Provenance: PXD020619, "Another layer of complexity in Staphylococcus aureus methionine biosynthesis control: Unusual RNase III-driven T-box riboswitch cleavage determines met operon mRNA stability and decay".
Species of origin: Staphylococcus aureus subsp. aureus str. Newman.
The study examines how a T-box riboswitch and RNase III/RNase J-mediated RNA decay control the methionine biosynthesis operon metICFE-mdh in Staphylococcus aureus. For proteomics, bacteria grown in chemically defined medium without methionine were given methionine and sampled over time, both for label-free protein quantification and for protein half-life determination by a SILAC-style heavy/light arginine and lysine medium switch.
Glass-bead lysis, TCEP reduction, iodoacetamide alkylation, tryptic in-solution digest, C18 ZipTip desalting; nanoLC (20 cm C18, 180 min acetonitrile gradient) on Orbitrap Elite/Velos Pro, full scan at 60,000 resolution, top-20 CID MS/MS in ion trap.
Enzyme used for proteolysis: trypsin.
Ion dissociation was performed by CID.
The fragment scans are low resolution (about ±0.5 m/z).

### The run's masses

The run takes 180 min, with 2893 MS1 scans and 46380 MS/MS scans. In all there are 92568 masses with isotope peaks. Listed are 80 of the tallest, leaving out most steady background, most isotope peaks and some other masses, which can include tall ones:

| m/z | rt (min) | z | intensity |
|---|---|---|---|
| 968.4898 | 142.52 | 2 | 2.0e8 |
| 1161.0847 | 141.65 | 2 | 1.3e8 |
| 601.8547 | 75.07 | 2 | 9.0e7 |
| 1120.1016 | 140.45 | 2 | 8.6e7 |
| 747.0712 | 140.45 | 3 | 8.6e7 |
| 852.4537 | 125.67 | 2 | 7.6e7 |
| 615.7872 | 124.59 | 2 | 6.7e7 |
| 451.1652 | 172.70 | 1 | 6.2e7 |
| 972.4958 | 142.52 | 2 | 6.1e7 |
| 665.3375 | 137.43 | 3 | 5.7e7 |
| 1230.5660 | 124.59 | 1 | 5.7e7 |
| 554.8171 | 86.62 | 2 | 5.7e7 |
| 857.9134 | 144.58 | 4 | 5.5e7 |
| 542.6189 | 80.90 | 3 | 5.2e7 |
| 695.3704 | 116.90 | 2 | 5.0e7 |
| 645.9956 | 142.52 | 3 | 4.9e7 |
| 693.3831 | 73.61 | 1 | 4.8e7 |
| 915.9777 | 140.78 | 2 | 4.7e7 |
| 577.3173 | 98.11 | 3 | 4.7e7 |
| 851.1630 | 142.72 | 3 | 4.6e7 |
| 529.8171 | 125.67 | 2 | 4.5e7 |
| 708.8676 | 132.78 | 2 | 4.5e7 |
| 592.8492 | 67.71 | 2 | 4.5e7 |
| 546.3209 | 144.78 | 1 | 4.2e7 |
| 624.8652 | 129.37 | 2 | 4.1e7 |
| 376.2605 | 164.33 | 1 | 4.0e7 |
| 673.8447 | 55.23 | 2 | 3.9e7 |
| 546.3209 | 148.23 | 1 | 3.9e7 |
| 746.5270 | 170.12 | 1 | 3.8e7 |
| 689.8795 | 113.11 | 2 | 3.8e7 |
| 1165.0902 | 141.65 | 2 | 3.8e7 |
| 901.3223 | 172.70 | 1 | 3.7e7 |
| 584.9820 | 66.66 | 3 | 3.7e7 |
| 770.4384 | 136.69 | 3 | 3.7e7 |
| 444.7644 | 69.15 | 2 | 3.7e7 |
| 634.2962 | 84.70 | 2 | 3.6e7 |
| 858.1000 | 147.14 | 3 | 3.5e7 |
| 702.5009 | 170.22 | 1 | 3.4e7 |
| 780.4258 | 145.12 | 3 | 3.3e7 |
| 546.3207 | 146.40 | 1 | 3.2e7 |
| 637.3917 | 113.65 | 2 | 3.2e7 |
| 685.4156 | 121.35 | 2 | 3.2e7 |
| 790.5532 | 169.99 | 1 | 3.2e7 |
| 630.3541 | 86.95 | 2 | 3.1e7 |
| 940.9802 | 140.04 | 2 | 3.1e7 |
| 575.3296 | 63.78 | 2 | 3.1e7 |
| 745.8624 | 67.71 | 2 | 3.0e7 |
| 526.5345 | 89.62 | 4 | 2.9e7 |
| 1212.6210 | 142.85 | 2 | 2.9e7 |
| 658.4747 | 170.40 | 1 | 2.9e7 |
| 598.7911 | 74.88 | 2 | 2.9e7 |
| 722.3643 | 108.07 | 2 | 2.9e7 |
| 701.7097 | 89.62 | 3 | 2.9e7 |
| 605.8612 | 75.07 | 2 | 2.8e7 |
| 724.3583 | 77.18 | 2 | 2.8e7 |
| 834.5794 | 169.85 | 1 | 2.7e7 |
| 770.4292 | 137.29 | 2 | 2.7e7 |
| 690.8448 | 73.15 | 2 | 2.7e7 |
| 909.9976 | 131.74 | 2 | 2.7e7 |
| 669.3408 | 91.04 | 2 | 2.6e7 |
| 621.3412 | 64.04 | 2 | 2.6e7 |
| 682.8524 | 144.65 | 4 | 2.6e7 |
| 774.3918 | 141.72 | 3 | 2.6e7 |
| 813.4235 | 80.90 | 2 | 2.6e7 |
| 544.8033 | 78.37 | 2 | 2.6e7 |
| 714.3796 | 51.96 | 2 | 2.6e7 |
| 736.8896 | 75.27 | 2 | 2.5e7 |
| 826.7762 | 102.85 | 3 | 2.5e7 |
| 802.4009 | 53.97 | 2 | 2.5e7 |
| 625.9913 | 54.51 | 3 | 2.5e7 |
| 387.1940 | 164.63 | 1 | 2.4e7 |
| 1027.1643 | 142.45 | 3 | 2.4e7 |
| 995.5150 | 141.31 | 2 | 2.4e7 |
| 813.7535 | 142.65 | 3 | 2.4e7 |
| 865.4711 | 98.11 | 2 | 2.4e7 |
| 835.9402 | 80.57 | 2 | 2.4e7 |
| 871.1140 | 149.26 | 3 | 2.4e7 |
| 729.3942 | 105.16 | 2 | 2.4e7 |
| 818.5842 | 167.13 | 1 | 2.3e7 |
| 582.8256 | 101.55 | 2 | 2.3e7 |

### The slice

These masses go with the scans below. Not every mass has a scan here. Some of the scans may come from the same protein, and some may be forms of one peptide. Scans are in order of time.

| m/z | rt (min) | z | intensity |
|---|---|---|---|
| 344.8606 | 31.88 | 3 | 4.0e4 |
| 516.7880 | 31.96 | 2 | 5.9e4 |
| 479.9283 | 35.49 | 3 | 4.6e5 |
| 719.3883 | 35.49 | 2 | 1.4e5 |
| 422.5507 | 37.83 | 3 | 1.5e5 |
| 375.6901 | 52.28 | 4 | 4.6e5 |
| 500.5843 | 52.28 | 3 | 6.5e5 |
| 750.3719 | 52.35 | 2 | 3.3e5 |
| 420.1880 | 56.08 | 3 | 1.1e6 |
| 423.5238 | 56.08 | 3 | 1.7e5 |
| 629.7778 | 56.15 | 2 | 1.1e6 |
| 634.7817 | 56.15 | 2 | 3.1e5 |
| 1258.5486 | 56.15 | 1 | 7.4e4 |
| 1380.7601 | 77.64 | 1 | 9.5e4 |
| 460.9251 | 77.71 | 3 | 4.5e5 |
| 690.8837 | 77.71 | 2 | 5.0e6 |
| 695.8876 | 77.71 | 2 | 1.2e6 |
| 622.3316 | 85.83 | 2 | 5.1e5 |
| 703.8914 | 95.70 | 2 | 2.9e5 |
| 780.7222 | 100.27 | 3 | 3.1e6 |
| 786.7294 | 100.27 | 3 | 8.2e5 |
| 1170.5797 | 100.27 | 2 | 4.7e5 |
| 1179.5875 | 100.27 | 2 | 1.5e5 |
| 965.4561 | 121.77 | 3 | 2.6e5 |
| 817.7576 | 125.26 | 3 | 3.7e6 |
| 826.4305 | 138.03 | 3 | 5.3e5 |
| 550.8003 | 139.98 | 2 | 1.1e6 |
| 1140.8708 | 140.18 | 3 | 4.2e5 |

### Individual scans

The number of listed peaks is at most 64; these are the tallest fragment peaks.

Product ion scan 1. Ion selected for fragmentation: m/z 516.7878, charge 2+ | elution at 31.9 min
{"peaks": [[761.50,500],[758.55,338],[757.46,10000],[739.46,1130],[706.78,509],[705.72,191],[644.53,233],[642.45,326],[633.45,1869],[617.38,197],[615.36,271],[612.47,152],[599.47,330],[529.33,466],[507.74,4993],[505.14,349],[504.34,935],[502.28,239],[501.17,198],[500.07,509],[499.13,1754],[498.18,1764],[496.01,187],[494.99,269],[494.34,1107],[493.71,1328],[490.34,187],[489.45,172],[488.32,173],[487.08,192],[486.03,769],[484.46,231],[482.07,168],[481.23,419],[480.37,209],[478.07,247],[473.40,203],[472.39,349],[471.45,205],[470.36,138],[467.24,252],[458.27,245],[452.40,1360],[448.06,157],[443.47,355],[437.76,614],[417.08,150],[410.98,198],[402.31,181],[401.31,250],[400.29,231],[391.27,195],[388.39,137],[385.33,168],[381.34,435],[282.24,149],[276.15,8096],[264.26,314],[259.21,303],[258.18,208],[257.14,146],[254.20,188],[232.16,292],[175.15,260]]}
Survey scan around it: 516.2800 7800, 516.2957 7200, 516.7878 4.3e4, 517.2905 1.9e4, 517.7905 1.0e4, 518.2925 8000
Potential peptides:
1) ASLKEIDTR - 99%
From: ATP synthase gamma chain (atpG, A6QIU8)
Explained peaks:
757.46 → b7
276.15 → y2
507.74 → p-H2O(2+)
633.45 → y5
739.46 → b7-H2O
504.34 → y4
761.50 → y6
529.33 → b5
381.34 → y6(2+)
505.14 → y4 M+1
758.55 → b7 M+1
642.45 → b6
259.21 → y2-NH3
615.36 → y5-H2O
175.15 → y1
400.29 → b4
258.18 → y2-H2O

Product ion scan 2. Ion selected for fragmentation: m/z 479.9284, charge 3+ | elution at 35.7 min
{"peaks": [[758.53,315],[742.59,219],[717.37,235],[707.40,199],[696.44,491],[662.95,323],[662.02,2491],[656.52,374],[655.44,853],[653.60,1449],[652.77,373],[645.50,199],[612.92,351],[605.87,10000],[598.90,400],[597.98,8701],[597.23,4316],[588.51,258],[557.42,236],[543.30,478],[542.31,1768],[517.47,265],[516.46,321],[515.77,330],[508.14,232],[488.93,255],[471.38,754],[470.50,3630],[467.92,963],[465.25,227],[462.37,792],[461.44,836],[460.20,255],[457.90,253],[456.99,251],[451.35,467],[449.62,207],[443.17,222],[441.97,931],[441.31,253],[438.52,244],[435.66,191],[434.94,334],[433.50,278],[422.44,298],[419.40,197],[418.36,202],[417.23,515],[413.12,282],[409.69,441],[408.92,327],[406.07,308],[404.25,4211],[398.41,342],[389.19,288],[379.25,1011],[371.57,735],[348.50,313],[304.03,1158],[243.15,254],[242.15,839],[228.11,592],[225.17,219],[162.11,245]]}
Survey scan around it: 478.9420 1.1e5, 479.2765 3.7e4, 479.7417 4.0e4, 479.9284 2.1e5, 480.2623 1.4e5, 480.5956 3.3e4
Potential peptides:
1) GGLPNKEPQIQEK - 99%
From: Isoleucine--tRNA ligase (ileS, A6QG93)
Explained peaks:
605.87 → y10(2+)
404.25 → y3
653.60 → y11-H2O(2+)
441.97 → y11(3+)
461.44 → b9(2+)
228.11 → b3
696.44 → b7

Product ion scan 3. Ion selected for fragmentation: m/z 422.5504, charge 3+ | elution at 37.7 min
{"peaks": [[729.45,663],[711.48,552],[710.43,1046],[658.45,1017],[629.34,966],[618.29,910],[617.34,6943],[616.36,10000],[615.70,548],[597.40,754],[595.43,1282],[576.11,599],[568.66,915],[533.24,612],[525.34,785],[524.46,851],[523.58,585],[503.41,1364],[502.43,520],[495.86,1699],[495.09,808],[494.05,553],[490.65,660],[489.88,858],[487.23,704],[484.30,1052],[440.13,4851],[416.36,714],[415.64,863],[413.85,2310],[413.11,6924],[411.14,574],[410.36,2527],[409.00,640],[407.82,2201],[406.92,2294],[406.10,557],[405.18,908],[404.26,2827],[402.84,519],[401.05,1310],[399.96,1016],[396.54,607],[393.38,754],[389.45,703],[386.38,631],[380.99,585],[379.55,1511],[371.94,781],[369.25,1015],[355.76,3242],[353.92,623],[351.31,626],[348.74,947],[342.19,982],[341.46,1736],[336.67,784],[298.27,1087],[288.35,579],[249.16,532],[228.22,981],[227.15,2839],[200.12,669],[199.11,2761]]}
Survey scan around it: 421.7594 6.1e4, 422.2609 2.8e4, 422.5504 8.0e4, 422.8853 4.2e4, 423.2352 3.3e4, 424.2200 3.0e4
Potential peptides: no peptide assigned

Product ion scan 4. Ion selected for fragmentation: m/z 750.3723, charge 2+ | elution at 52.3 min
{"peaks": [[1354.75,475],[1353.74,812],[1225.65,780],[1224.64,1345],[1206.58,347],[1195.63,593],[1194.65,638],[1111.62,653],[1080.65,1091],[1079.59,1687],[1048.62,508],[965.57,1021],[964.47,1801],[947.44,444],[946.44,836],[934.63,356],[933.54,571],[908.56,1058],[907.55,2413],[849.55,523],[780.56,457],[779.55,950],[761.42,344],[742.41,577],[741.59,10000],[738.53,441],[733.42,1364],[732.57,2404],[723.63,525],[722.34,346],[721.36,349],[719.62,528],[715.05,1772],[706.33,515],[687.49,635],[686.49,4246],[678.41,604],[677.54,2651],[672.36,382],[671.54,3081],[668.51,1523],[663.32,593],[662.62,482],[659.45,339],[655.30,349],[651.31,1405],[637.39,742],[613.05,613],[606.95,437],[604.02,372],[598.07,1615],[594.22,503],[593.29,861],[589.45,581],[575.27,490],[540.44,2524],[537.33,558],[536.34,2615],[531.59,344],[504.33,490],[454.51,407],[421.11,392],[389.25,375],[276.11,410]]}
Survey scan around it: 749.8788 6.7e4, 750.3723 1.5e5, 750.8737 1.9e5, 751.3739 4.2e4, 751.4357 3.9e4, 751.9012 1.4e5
Potential peptides:
1) ASFDGDKKDFLEK - 99%
From: 6-phosphogluconate dehydrogenase, decarboxylating (gnd, P63334)
Explained peaks:
741.59 → p-H2O(2+)
671.54 → y11(2+)
677.54 → b12(2+)
536.34 → y4
540.44 → y9(2+)
907.55 → y7
964.47 → b9
715.05 → y12(2+)
1079.59 → y9
598.07 → y10(2+)
668.51 → b12-H2O(2+)
651.31 → y5
1224.64 → b11
1080.65 → y9 M+1
908.56 → y7 M+1
965.57 → b9 M+1
779.55 → y6
593.29 → b6
946.44 → b9-H2O
1353.74 → b12
1225.65 → b11 M+1
1111.62 → b10
1194.65 → y10
1195.63 → y10 M+1
537.33 → y4 M+1
849.55 → b8
575.27 → b6-H2O
1354.75 → b12 M+1
780.56 → y6 M+1
276.11 → y2
421.11 → b4
389.25 → y3
721.36 → b7
1206.58 → b11-H2O
761.42 → y6-H2O

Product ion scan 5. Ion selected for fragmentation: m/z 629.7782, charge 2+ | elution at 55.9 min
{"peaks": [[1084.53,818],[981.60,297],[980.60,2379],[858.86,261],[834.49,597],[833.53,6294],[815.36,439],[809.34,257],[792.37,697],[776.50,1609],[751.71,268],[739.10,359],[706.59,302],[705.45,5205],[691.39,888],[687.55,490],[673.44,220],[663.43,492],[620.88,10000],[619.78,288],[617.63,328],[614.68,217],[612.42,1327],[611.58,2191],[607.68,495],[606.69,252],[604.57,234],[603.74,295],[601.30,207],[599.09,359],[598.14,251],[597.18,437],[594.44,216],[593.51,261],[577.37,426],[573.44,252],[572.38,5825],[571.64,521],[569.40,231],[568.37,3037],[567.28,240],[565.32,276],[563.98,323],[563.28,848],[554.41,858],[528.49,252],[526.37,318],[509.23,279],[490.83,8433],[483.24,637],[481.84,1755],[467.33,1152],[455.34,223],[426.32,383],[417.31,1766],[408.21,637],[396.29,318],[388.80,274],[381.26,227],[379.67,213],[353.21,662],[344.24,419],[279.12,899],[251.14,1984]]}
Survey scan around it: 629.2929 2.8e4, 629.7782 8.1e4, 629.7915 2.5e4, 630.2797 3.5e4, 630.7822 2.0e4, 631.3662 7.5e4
Potential peptides:
1) DYFGAHTYER - 99%
From: 6-phosphogluconate dehydrogenase, decarboxylating (gnd, P63334)
Explained peaks:
620.88 → p-H2O(2+)
490.83 → y8(2+)
833.53 → y7
572.38 → y9(2+)
705.45 → y5
568.37 → y4
980.60 → y8
251.14 → a2
417.31 → y7(2+)
481.84 → y8-H2O(2+)
776.50 → y6
467.33 → y3
279.12 → b2
691.39 → b6
554.41 → b5
563.28 → y9-H2O(2+)
1084.53 → b9
792.37 → b7
483.24 → b4
408.21 → b3-H2O
834.49 → y7 M+1
426.32 → b3
526.37 → a5
706.59 → y5 M+1
981.60 → y8 M+1
388.80 → y6(2+)
569.40 → y4 M+1
455.34 → a4
673.44 → b6-H2O

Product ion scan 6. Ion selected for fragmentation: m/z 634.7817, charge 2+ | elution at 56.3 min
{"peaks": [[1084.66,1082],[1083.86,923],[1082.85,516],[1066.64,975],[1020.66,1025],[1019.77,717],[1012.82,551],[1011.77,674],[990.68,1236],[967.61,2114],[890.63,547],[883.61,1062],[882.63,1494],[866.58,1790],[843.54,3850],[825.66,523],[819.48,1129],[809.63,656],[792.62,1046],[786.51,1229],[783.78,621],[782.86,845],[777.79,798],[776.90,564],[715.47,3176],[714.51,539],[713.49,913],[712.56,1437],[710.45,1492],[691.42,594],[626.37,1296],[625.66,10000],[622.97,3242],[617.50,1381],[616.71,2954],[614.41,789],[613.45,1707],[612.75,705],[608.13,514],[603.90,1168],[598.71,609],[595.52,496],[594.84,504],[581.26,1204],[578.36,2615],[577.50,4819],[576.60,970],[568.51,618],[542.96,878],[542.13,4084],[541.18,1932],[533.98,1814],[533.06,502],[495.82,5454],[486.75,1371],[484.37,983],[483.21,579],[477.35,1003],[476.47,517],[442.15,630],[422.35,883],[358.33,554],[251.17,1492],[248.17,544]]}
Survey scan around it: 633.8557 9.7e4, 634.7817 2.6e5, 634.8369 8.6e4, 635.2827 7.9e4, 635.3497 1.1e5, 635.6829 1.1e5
Against scan 5, the neutral mass is about 10.01 Da heavier. The peaks in common include scan 5's b4, b6 and b9. Moved by the same mass: that scan's y3 to 477.35, y4 to 578.36, y5 to 715.47, y6 to 786.51, y7 to 843.54.
Potential peptides:
1) DYFGAHTYER(+10) - 99%
From: 6-phosphogluconate dehydrogenase, decarboxylating (gnd, P63334)
Explained peaks:
625.66 → p-H2O(2+)
495.82 → y8(2+)
577.50 → y9(2+)
843.54 → y7
715.47 → y5
578.36 → y4
251.17 → a2
990.68 → y8
786.51 → y6
1084.66 → b9
477.35 → y3
422.35 → y7(2+)
691.42 → b6
483.21 → b4
358.33 → y5(2+)

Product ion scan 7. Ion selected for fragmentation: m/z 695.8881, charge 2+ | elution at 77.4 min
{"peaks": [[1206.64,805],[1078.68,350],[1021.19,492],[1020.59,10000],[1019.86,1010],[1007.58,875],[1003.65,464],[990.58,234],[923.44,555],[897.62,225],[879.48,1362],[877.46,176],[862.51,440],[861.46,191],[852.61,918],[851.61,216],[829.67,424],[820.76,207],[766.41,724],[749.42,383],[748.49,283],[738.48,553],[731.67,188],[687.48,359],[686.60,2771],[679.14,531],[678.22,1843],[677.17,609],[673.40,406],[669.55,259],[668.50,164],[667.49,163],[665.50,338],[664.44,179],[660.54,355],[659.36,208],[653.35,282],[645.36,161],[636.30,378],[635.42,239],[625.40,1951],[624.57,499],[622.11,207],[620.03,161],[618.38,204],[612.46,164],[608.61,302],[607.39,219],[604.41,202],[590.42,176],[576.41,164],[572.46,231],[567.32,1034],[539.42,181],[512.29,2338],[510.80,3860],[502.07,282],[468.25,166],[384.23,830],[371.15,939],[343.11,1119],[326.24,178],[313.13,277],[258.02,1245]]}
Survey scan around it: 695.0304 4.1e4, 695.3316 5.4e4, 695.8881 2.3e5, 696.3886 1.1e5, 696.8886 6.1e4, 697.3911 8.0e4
Potential peptides:
1) AADLPANLIQAQR(+10) - 99%
From: 6-phosphogluconate dehydrogenase, decarboxylating (gnd, P63334)
Explained peaks:
1020.59 → y9
510.80 → y9(2+)
686.60 → p-H2O(2+)
512.29 → y4
625.40 → y5
879.48 → b9
258.02 → b3
343.11 → a4
567.32 → y10(2+)
371.15 → b4
852.61 → y7
1007.58 → b10
384.23 → y3
1206.64 → b12
766.41 → b8
923.44 → y8
738.48 → y6
1003.65 → y9-NH3
862.51 → b9-NH3
749.42 → b8-NH3
636.30 → b7-NH3
660.54 → y12(2+)
1078.68 → b11
748.49 → b8-H2O
653.35 → b7
313.13 → y2
635.42 → b7-H2O
990.58 → b10-NH3
607.39 → y5-H2O
861.46 → b9-H2O
468.25 → b5

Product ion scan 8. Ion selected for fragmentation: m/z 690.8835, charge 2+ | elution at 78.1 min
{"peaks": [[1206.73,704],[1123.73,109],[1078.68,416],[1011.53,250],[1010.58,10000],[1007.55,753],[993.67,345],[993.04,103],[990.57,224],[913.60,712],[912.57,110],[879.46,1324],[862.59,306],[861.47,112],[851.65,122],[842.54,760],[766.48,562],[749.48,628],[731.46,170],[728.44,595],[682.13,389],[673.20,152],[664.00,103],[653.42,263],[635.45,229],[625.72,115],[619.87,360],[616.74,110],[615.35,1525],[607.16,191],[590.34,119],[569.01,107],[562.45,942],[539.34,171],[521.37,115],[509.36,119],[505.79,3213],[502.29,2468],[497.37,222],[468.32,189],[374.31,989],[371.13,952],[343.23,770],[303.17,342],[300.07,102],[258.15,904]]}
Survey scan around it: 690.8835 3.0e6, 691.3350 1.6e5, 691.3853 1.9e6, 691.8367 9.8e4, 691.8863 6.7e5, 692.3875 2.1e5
Compared with scan 7, this peptide measures about 10.01 Da lighter. Recurring here: that scan's b4, b5, b7, b8, b9, b10, b11 and b12. Moved by the same mass: scan 7's y2 to 303.17, y3 to 374.31, y4 to 502.29, y5 to 615.35, y6 to 728.44.
Potential peptides:
1) AADLPANLIQAQR - 99%
From: 6-phosphogluconate dehydrogenase, decarboxylating (gnd, P63334)
Explained peaks:
1010.58 → y9
505.79 → y9(2+)
502.29 → y4
615.35 → y5
879.46 → b9
374.31 → y3
371.13 → b4
562.45 → y10(2+)
258.15 → b3
343.23 → a4
842.54 → y7
1007.55 → b10
913.60 → y8
1206.73 → b12
749.48 → b8-NH3
728.44 → y6
766.48 → b8
1078.68 → b11
682.13 → p-H2O(2+)
619.87 → y11(2+)
993.67 → y9-NH3
303.17 → y2
862.59 → b9-NH3
653.42 → b7
1011.53 → y9 M+1
635.45 → b7-H2O
990.57 → b10-NH3
468.32 → b5
539.34 → b6
861.47 → b9-H2O

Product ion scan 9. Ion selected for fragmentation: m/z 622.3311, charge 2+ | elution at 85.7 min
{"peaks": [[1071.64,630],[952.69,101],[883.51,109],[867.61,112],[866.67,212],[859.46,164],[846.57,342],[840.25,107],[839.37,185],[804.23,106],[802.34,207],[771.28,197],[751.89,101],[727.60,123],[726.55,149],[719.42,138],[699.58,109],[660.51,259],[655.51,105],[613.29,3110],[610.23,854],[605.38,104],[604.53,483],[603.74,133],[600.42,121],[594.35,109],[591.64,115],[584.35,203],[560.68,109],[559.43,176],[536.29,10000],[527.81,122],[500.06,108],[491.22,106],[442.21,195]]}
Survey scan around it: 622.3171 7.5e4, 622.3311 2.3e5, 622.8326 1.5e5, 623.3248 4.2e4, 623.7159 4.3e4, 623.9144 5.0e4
Potential peptides:
1) ATPQWFASISK(+8) - 50%
2) other - 50%
From: Isoleucine--tRNA ligase (ileS, A6QG93), if the peptide is right
Explained peaks:
536.29 → y9(2+)
613.29 → p-H2O(2+)
846.57 → y7
660.51 → y6
802.34 → b7
584.35 → b5

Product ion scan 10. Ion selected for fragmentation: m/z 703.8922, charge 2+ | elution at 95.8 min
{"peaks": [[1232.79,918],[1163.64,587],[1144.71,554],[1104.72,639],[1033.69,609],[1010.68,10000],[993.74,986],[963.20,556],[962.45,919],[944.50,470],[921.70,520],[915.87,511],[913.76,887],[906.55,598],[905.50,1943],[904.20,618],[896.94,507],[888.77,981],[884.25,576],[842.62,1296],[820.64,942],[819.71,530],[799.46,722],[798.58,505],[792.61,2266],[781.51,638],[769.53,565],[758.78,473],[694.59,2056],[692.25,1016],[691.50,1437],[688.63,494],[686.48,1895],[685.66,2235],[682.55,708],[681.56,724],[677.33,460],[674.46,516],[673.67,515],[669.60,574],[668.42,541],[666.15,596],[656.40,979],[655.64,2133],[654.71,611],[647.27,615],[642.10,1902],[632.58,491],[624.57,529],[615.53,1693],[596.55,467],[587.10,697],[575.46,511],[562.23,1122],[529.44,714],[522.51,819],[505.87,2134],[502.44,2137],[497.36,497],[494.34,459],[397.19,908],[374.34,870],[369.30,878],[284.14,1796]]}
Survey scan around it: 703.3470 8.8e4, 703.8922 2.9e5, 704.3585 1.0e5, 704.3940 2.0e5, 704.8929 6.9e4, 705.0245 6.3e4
Compared with scan 8, this peptide measures about 26.02 Da heavier. Recurring here: that scan's y3, y4, y5, y7, y8, y9 and y9(2+). Shifted by that mass: that scan's b3 to 284.14, b4 to 397.19, b5 to 494.34, b8 to 792.61, b9 to 905.50.
Potential peptides:
1) (+26)-AADLPANLIQAQR - 80%
2) other - 20%
From: 6-phosphogluconate dehydrogenase, decarboxylating (gnd, P63334), if the peptide is right
Explained peaks:
1010.68 → y9
792.61 → b8
502.44 → y4
505.87 → y9(2+)
655.64 → y12(2+)
905.50 → b9
284.14 → b3
615.53 → y5
842.62 → y7
993.74 → y9-NH3
1232.79 → b12
397.19 → b4
913.76 → y8
369.30 → a4
374.34 → y3
1104.72 → b11
1033.69 → b10
906.55 → b9 M+1
494.34 → b5

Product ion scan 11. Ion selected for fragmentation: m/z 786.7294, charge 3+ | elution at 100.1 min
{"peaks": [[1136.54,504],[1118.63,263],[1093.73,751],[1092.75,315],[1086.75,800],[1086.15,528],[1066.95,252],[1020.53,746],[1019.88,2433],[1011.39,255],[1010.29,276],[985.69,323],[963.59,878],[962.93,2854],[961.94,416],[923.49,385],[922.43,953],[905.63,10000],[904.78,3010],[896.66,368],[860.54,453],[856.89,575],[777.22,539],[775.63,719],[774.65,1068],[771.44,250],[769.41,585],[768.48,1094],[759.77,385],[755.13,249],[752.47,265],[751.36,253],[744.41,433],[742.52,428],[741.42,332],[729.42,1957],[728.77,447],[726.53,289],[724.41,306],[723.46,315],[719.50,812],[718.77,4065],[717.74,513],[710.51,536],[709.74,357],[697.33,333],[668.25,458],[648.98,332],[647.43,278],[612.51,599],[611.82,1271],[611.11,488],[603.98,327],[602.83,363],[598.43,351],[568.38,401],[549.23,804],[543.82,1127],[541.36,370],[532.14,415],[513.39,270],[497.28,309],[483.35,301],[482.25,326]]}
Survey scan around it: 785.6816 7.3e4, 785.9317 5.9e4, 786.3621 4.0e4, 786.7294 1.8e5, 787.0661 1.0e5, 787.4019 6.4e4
Potential peptides:
1) GDFNDPYITLK(+8)PEYEAAQIR(+10) - 99%
From: Isoleucine--tRNA ligase (ileS, A6QG93)
Explained peaks:
905.63 → y15(2+)
718.77 → y12(2+)
962.93 → y16(2+)
1019.88 → y17(2+)
729.42 → y18(3+)
611.82 → y10(2+)
543.82 → y9(2+)
922.43 → b8
549.23 → b5
1136.54 → b10
860.54 → y7
568.38 → y5
923.49 → b8 M+1
697.33 → y6
497.28 → y4

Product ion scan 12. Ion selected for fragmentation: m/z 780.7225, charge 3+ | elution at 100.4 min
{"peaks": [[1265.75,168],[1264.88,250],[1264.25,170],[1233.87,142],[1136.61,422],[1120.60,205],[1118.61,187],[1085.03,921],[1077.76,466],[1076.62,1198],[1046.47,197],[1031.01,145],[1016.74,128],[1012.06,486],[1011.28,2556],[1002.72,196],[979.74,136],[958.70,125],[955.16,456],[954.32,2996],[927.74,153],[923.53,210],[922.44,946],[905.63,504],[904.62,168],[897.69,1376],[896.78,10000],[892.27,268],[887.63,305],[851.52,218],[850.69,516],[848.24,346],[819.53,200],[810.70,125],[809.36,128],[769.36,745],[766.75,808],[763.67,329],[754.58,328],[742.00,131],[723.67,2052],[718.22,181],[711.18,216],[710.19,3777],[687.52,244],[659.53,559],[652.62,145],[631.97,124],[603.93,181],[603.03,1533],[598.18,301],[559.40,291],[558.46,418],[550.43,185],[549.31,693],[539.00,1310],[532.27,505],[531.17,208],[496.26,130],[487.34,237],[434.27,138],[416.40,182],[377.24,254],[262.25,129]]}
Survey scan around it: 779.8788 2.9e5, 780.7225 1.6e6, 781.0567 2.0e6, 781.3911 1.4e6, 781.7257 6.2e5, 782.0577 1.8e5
Relative to scan 11, the neutral mass is about 18.02 Da lighter. The peaks in common include scan 11's b5, b8 and b10. Moved by the same mass, divided by the ion's charge: scan 11's y10(2+) to 603.03, y12(2+) to 710.19, y15(2+) to 896.78, y17(2+) to 1011.28, y18(3+) to 723.67.
Potential peptides:
1) GDFNDPYITLKPEYEAAQIR - 99%
From: Isoleucine--tRNA ligase (ileS, A6QG93)
Explained peaks:
896.78 → y15(2+)
710.19 → y12(2+)
954.32 → y16(2+) or b17-H2O(2+)
1011.28 → y17(2+)
723.67 → y18(3+)
603.03 → y10(2+)
539.00 → y9(2+)
1076.62 → y9
922.44 → b8
1085.03 → y18(2+)
766.75 → y13(2+)
549.31 → b5
659.53 → y11(2+)
532.27 → b5-NH3
1077.76 → y9 M+1
1136.61 → b10
558.46 → y5
848.24 → y14(2+)
887.63 → y15-H2O(2+)
892.27 → b15(2+)
687.52 → y6
487.34 → y4
923.53 → b8 M+1
531.17 → b5-H2O
550.43 → b5 M+1

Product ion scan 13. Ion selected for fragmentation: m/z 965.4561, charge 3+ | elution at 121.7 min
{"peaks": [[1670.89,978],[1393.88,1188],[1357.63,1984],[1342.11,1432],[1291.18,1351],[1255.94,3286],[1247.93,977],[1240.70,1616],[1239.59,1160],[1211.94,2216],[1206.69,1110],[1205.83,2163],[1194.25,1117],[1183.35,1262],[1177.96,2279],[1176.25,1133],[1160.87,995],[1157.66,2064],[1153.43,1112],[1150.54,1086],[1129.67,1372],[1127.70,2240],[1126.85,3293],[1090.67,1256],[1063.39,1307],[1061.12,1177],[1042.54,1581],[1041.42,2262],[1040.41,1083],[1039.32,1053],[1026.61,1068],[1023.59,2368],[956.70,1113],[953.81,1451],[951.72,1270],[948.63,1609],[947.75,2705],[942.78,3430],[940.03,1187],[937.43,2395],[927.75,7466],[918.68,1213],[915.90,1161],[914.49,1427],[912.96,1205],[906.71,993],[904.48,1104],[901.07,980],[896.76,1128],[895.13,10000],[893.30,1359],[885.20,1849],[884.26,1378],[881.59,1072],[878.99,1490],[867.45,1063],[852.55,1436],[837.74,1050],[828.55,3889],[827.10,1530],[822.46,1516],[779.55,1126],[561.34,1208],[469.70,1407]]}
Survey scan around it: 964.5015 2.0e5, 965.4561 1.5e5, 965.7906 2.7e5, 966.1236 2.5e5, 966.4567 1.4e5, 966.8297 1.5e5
Potential peptides:
1) DVVATGVQN(deam)GVPTPGFSSSINYYDSYR - 80%
2) other - 20%
From: 6-phosphogluconate dehydrogenase, decarboxylating (gnd, P63334), if the peptide is right
Explained peaks:
927.75 → y16(2+)
828.55 → y14(2+)
1126.85 → y20(2+)
1255.94 → y23(2+)
1177.96 → b23(2+)
1041.42 → b11
885.20 → b9
1042.54 → b11 M+1
878.99 → y15(2+)
1291.18 → y24(2+)
1063.39 → y19(2+)
1239.59 → b13

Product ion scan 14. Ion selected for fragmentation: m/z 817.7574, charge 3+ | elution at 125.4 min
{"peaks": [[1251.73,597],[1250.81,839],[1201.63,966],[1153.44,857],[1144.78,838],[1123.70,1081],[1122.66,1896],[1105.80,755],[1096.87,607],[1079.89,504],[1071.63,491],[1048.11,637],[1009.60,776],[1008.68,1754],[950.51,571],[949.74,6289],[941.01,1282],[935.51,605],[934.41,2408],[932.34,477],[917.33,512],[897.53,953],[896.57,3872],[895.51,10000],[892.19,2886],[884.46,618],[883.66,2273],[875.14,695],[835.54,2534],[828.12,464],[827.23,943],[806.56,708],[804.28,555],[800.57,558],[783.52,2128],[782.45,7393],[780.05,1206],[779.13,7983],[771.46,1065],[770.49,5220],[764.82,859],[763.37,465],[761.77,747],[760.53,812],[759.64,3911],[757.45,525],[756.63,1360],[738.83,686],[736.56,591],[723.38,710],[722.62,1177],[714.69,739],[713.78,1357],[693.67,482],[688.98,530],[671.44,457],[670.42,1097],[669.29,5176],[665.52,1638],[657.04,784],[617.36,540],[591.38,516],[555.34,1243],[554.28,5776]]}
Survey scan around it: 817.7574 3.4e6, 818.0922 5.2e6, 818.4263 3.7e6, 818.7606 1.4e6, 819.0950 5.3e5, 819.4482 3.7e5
Potential peptides:
1) IKDAYDNNPGLQNLLLDPYFK - 99%
From: 6-phosphogluconate dehydrogenase, decarboxylating (gnd, P63334)
Explained peaks:
895.51 → y7
779.13 → b14(2+)
782.45 → y6
949.74 → b17(2+)
554.28 → y4
669.29 → y5
759.64 → y13(2+)
896.57 → y7 M+1
892.19 → b16(2+)
835.54 → b15(2+)
934.41 → b8
783.52 → y6 M+1
1122.66 → y9
1008.68 → y8
665.52 → b12(2+)
555.34 → y4 M+1
722.62 → b13(2+)
670.42 → y5 M+1
1123.70 → y9 M+1
1201.63 → b11
1153.44 → b20(2+)
1250.81 → y10
1009.60 → y8 M+1
1048.11 → y18(2+)
935.51 → b8 M+1
1251.73 → y10 M+1
591.38 → b5

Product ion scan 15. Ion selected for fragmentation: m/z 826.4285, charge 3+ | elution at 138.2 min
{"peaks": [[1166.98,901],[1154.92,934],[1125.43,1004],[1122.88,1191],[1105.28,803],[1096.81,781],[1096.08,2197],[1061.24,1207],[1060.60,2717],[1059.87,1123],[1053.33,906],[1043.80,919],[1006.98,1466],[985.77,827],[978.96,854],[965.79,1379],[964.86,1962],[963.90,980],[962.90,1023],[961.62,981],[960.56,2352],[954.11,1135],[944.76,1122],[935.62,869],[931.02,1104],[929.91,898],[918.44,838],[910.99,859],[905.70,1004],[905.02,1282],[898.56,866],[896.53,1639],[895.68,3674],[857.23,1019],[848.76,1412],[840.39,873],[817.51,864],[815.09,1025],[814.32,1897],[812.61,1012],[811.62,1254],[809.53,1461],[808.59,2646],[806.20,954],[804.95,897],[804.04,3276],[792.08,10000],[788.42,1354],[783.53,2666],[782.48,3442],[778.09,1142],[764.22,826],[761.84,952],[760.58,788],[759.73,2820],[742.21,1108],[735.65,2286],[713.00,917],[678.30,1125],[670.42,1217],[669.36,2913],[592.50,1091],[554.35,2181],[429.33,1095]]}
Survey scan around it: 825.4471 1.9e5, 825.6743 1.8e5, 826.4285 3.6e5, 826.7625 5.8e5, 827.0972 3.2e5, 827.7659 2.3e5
Potential peptides:
1) (+26)-IKDAYDNNPGLQNLLLDPYFK - 30%
2) other - 70%
From: 6-phosphogluconate dehydrogenase, decarboxylating (gnd, P63334), if the peptide is right
Explained peaks:
792.08 → b14(2+)
895.68 → y7
782.48 → y6
669.36 → y5
759.73 → y13(2+)
960.56 → b8
735.65 → b13(2+)
554.35 → y4
896.53 → y7 M+1
848.76 → b15(2+)
905.02 → b16(2+)
670.42 → y5 M+1
678.30 → b12(2+)
931.02 → y16(2+)
961.62 → b8 M+1
1096.81 → y19-H2O(2+)

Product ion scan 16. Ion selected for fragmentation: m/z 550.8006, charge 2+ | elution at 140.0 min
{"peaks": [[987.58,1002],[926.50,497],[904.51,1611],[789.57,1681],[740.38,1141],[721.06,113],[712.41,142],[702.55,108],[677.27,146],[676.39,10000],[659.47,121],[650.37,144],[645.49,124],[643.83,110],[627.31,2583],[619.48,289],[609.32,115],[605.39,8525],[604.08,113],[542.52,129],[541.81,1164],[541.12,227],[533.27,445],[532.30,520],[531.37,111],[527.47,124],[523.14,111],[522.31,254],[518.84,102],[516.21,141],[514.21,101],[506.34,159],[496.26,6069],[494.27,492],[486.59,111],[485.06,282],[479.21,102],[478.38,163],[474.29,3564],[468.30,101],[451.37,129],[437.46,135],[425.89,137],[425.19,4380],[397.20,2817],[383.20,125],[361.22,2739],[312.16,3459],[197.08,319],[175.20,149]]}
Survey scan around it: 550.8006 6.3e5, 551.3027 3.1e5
Potential peptides: no reliable match

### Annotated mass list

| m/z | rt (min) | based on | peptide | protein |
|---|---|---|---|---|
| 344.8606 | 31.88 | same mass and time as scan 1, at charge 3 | ASLKEIDTR | atpG |
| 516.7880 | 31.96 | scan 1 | ASLKEIDTR | atpG |
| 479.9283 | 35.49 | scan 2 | GGLPNKEPQIQEK | ileS |
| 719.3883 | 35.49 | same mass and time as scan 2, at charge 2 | GGLPNKEPQIQEK | ileS |
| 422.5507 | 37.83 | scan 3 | unknown | - |
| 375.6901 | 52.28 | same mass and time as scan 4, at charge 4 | ASFDGDKKDFLEK | gnd |
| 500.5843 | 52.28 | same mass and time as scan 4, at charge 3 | ASFDGDKKDFLEK | gnd |
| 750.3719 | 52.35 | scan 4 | ASFDGDKKDFLEK | gnd |
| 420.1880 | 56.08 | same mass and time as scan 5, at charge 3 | DYFGAHTYER | gnd |
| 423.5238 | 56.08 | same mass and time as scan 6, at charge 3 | DYFGAHTYER(+10) | gnd |
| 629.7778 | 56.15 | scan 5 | DYFGAHTYER | gnd |
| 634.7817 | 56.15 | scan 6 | DYFGAHTYER(+10) | gnd |
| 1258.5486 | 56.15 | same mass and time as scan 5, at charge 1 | DYFGAHTYER | gnd |
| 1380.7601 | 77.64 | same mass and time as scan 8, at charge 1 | AADLPANLIQAQR | gnd |
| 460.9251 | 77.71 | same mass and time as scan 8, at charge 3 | AADLPANLIQAQR | gnd |
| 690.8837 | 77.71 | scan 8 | AADLPANLIQAQR | gnd |
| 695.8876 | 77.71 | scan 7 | AADLPANLIQAQR(+10) | gnd |
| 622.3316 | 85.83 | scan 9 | ATPQWFASISK(+8) (only a guess) | ileS, if the peptide is right |
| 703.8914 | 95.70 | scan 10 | (+26)-AADLPANLIQAQR (uncertain) | gnd, if the peptide is right |
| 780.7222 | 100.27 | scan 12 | GDFNDPYITLKPEYEAAQIR | ileS |
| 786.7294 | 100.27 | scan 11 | GDFNDPYITLK(+8)PEYEAAQIR(+10) | ileS |
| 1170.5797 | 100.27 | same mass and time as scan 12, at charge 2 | GDFNDPYITLKPEYEAAQIR | ileS |
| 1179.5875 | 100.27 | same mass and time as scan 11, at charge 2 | GDFNDPYITLK(+8)PEYEAAQIR(+10) | ileS |
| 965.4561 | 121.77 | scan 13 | DVVATGVQN(deam)GVPTPGFSSSINYYDSYR (uncertain) | gnd, if the peptide is right |
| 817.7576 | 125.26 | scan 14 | IKDAYDNNPGLQNLLLDPYFK | gnd |
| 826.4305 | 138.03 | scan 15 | (+26)-IKDAYDNNPGLQNLLLDPYFK (only a guess) | gnd, if the peptide is right |
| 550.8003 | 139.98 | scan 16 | unknown | - |
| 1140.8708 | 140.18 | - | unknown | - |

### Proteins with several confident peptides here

- Scans 2, 11 and 12: 2 peptides of Isoleucine--tRNA ligase (ileS, A6QG93). These scans cover residues 18-30 and 146-165 of its 917 residues. Scan 9 may belong here too.
- Scans 4, 5, 6, 7, 8 and 14: 4 peptides of 6-phosphogluconate dehydrogenase, decarboxylating (gnd, P63334). These scans cover residues 307-319, 373-393 and 432-454 of its 468 residues. Scans 10, 13 and 15 may belong here too.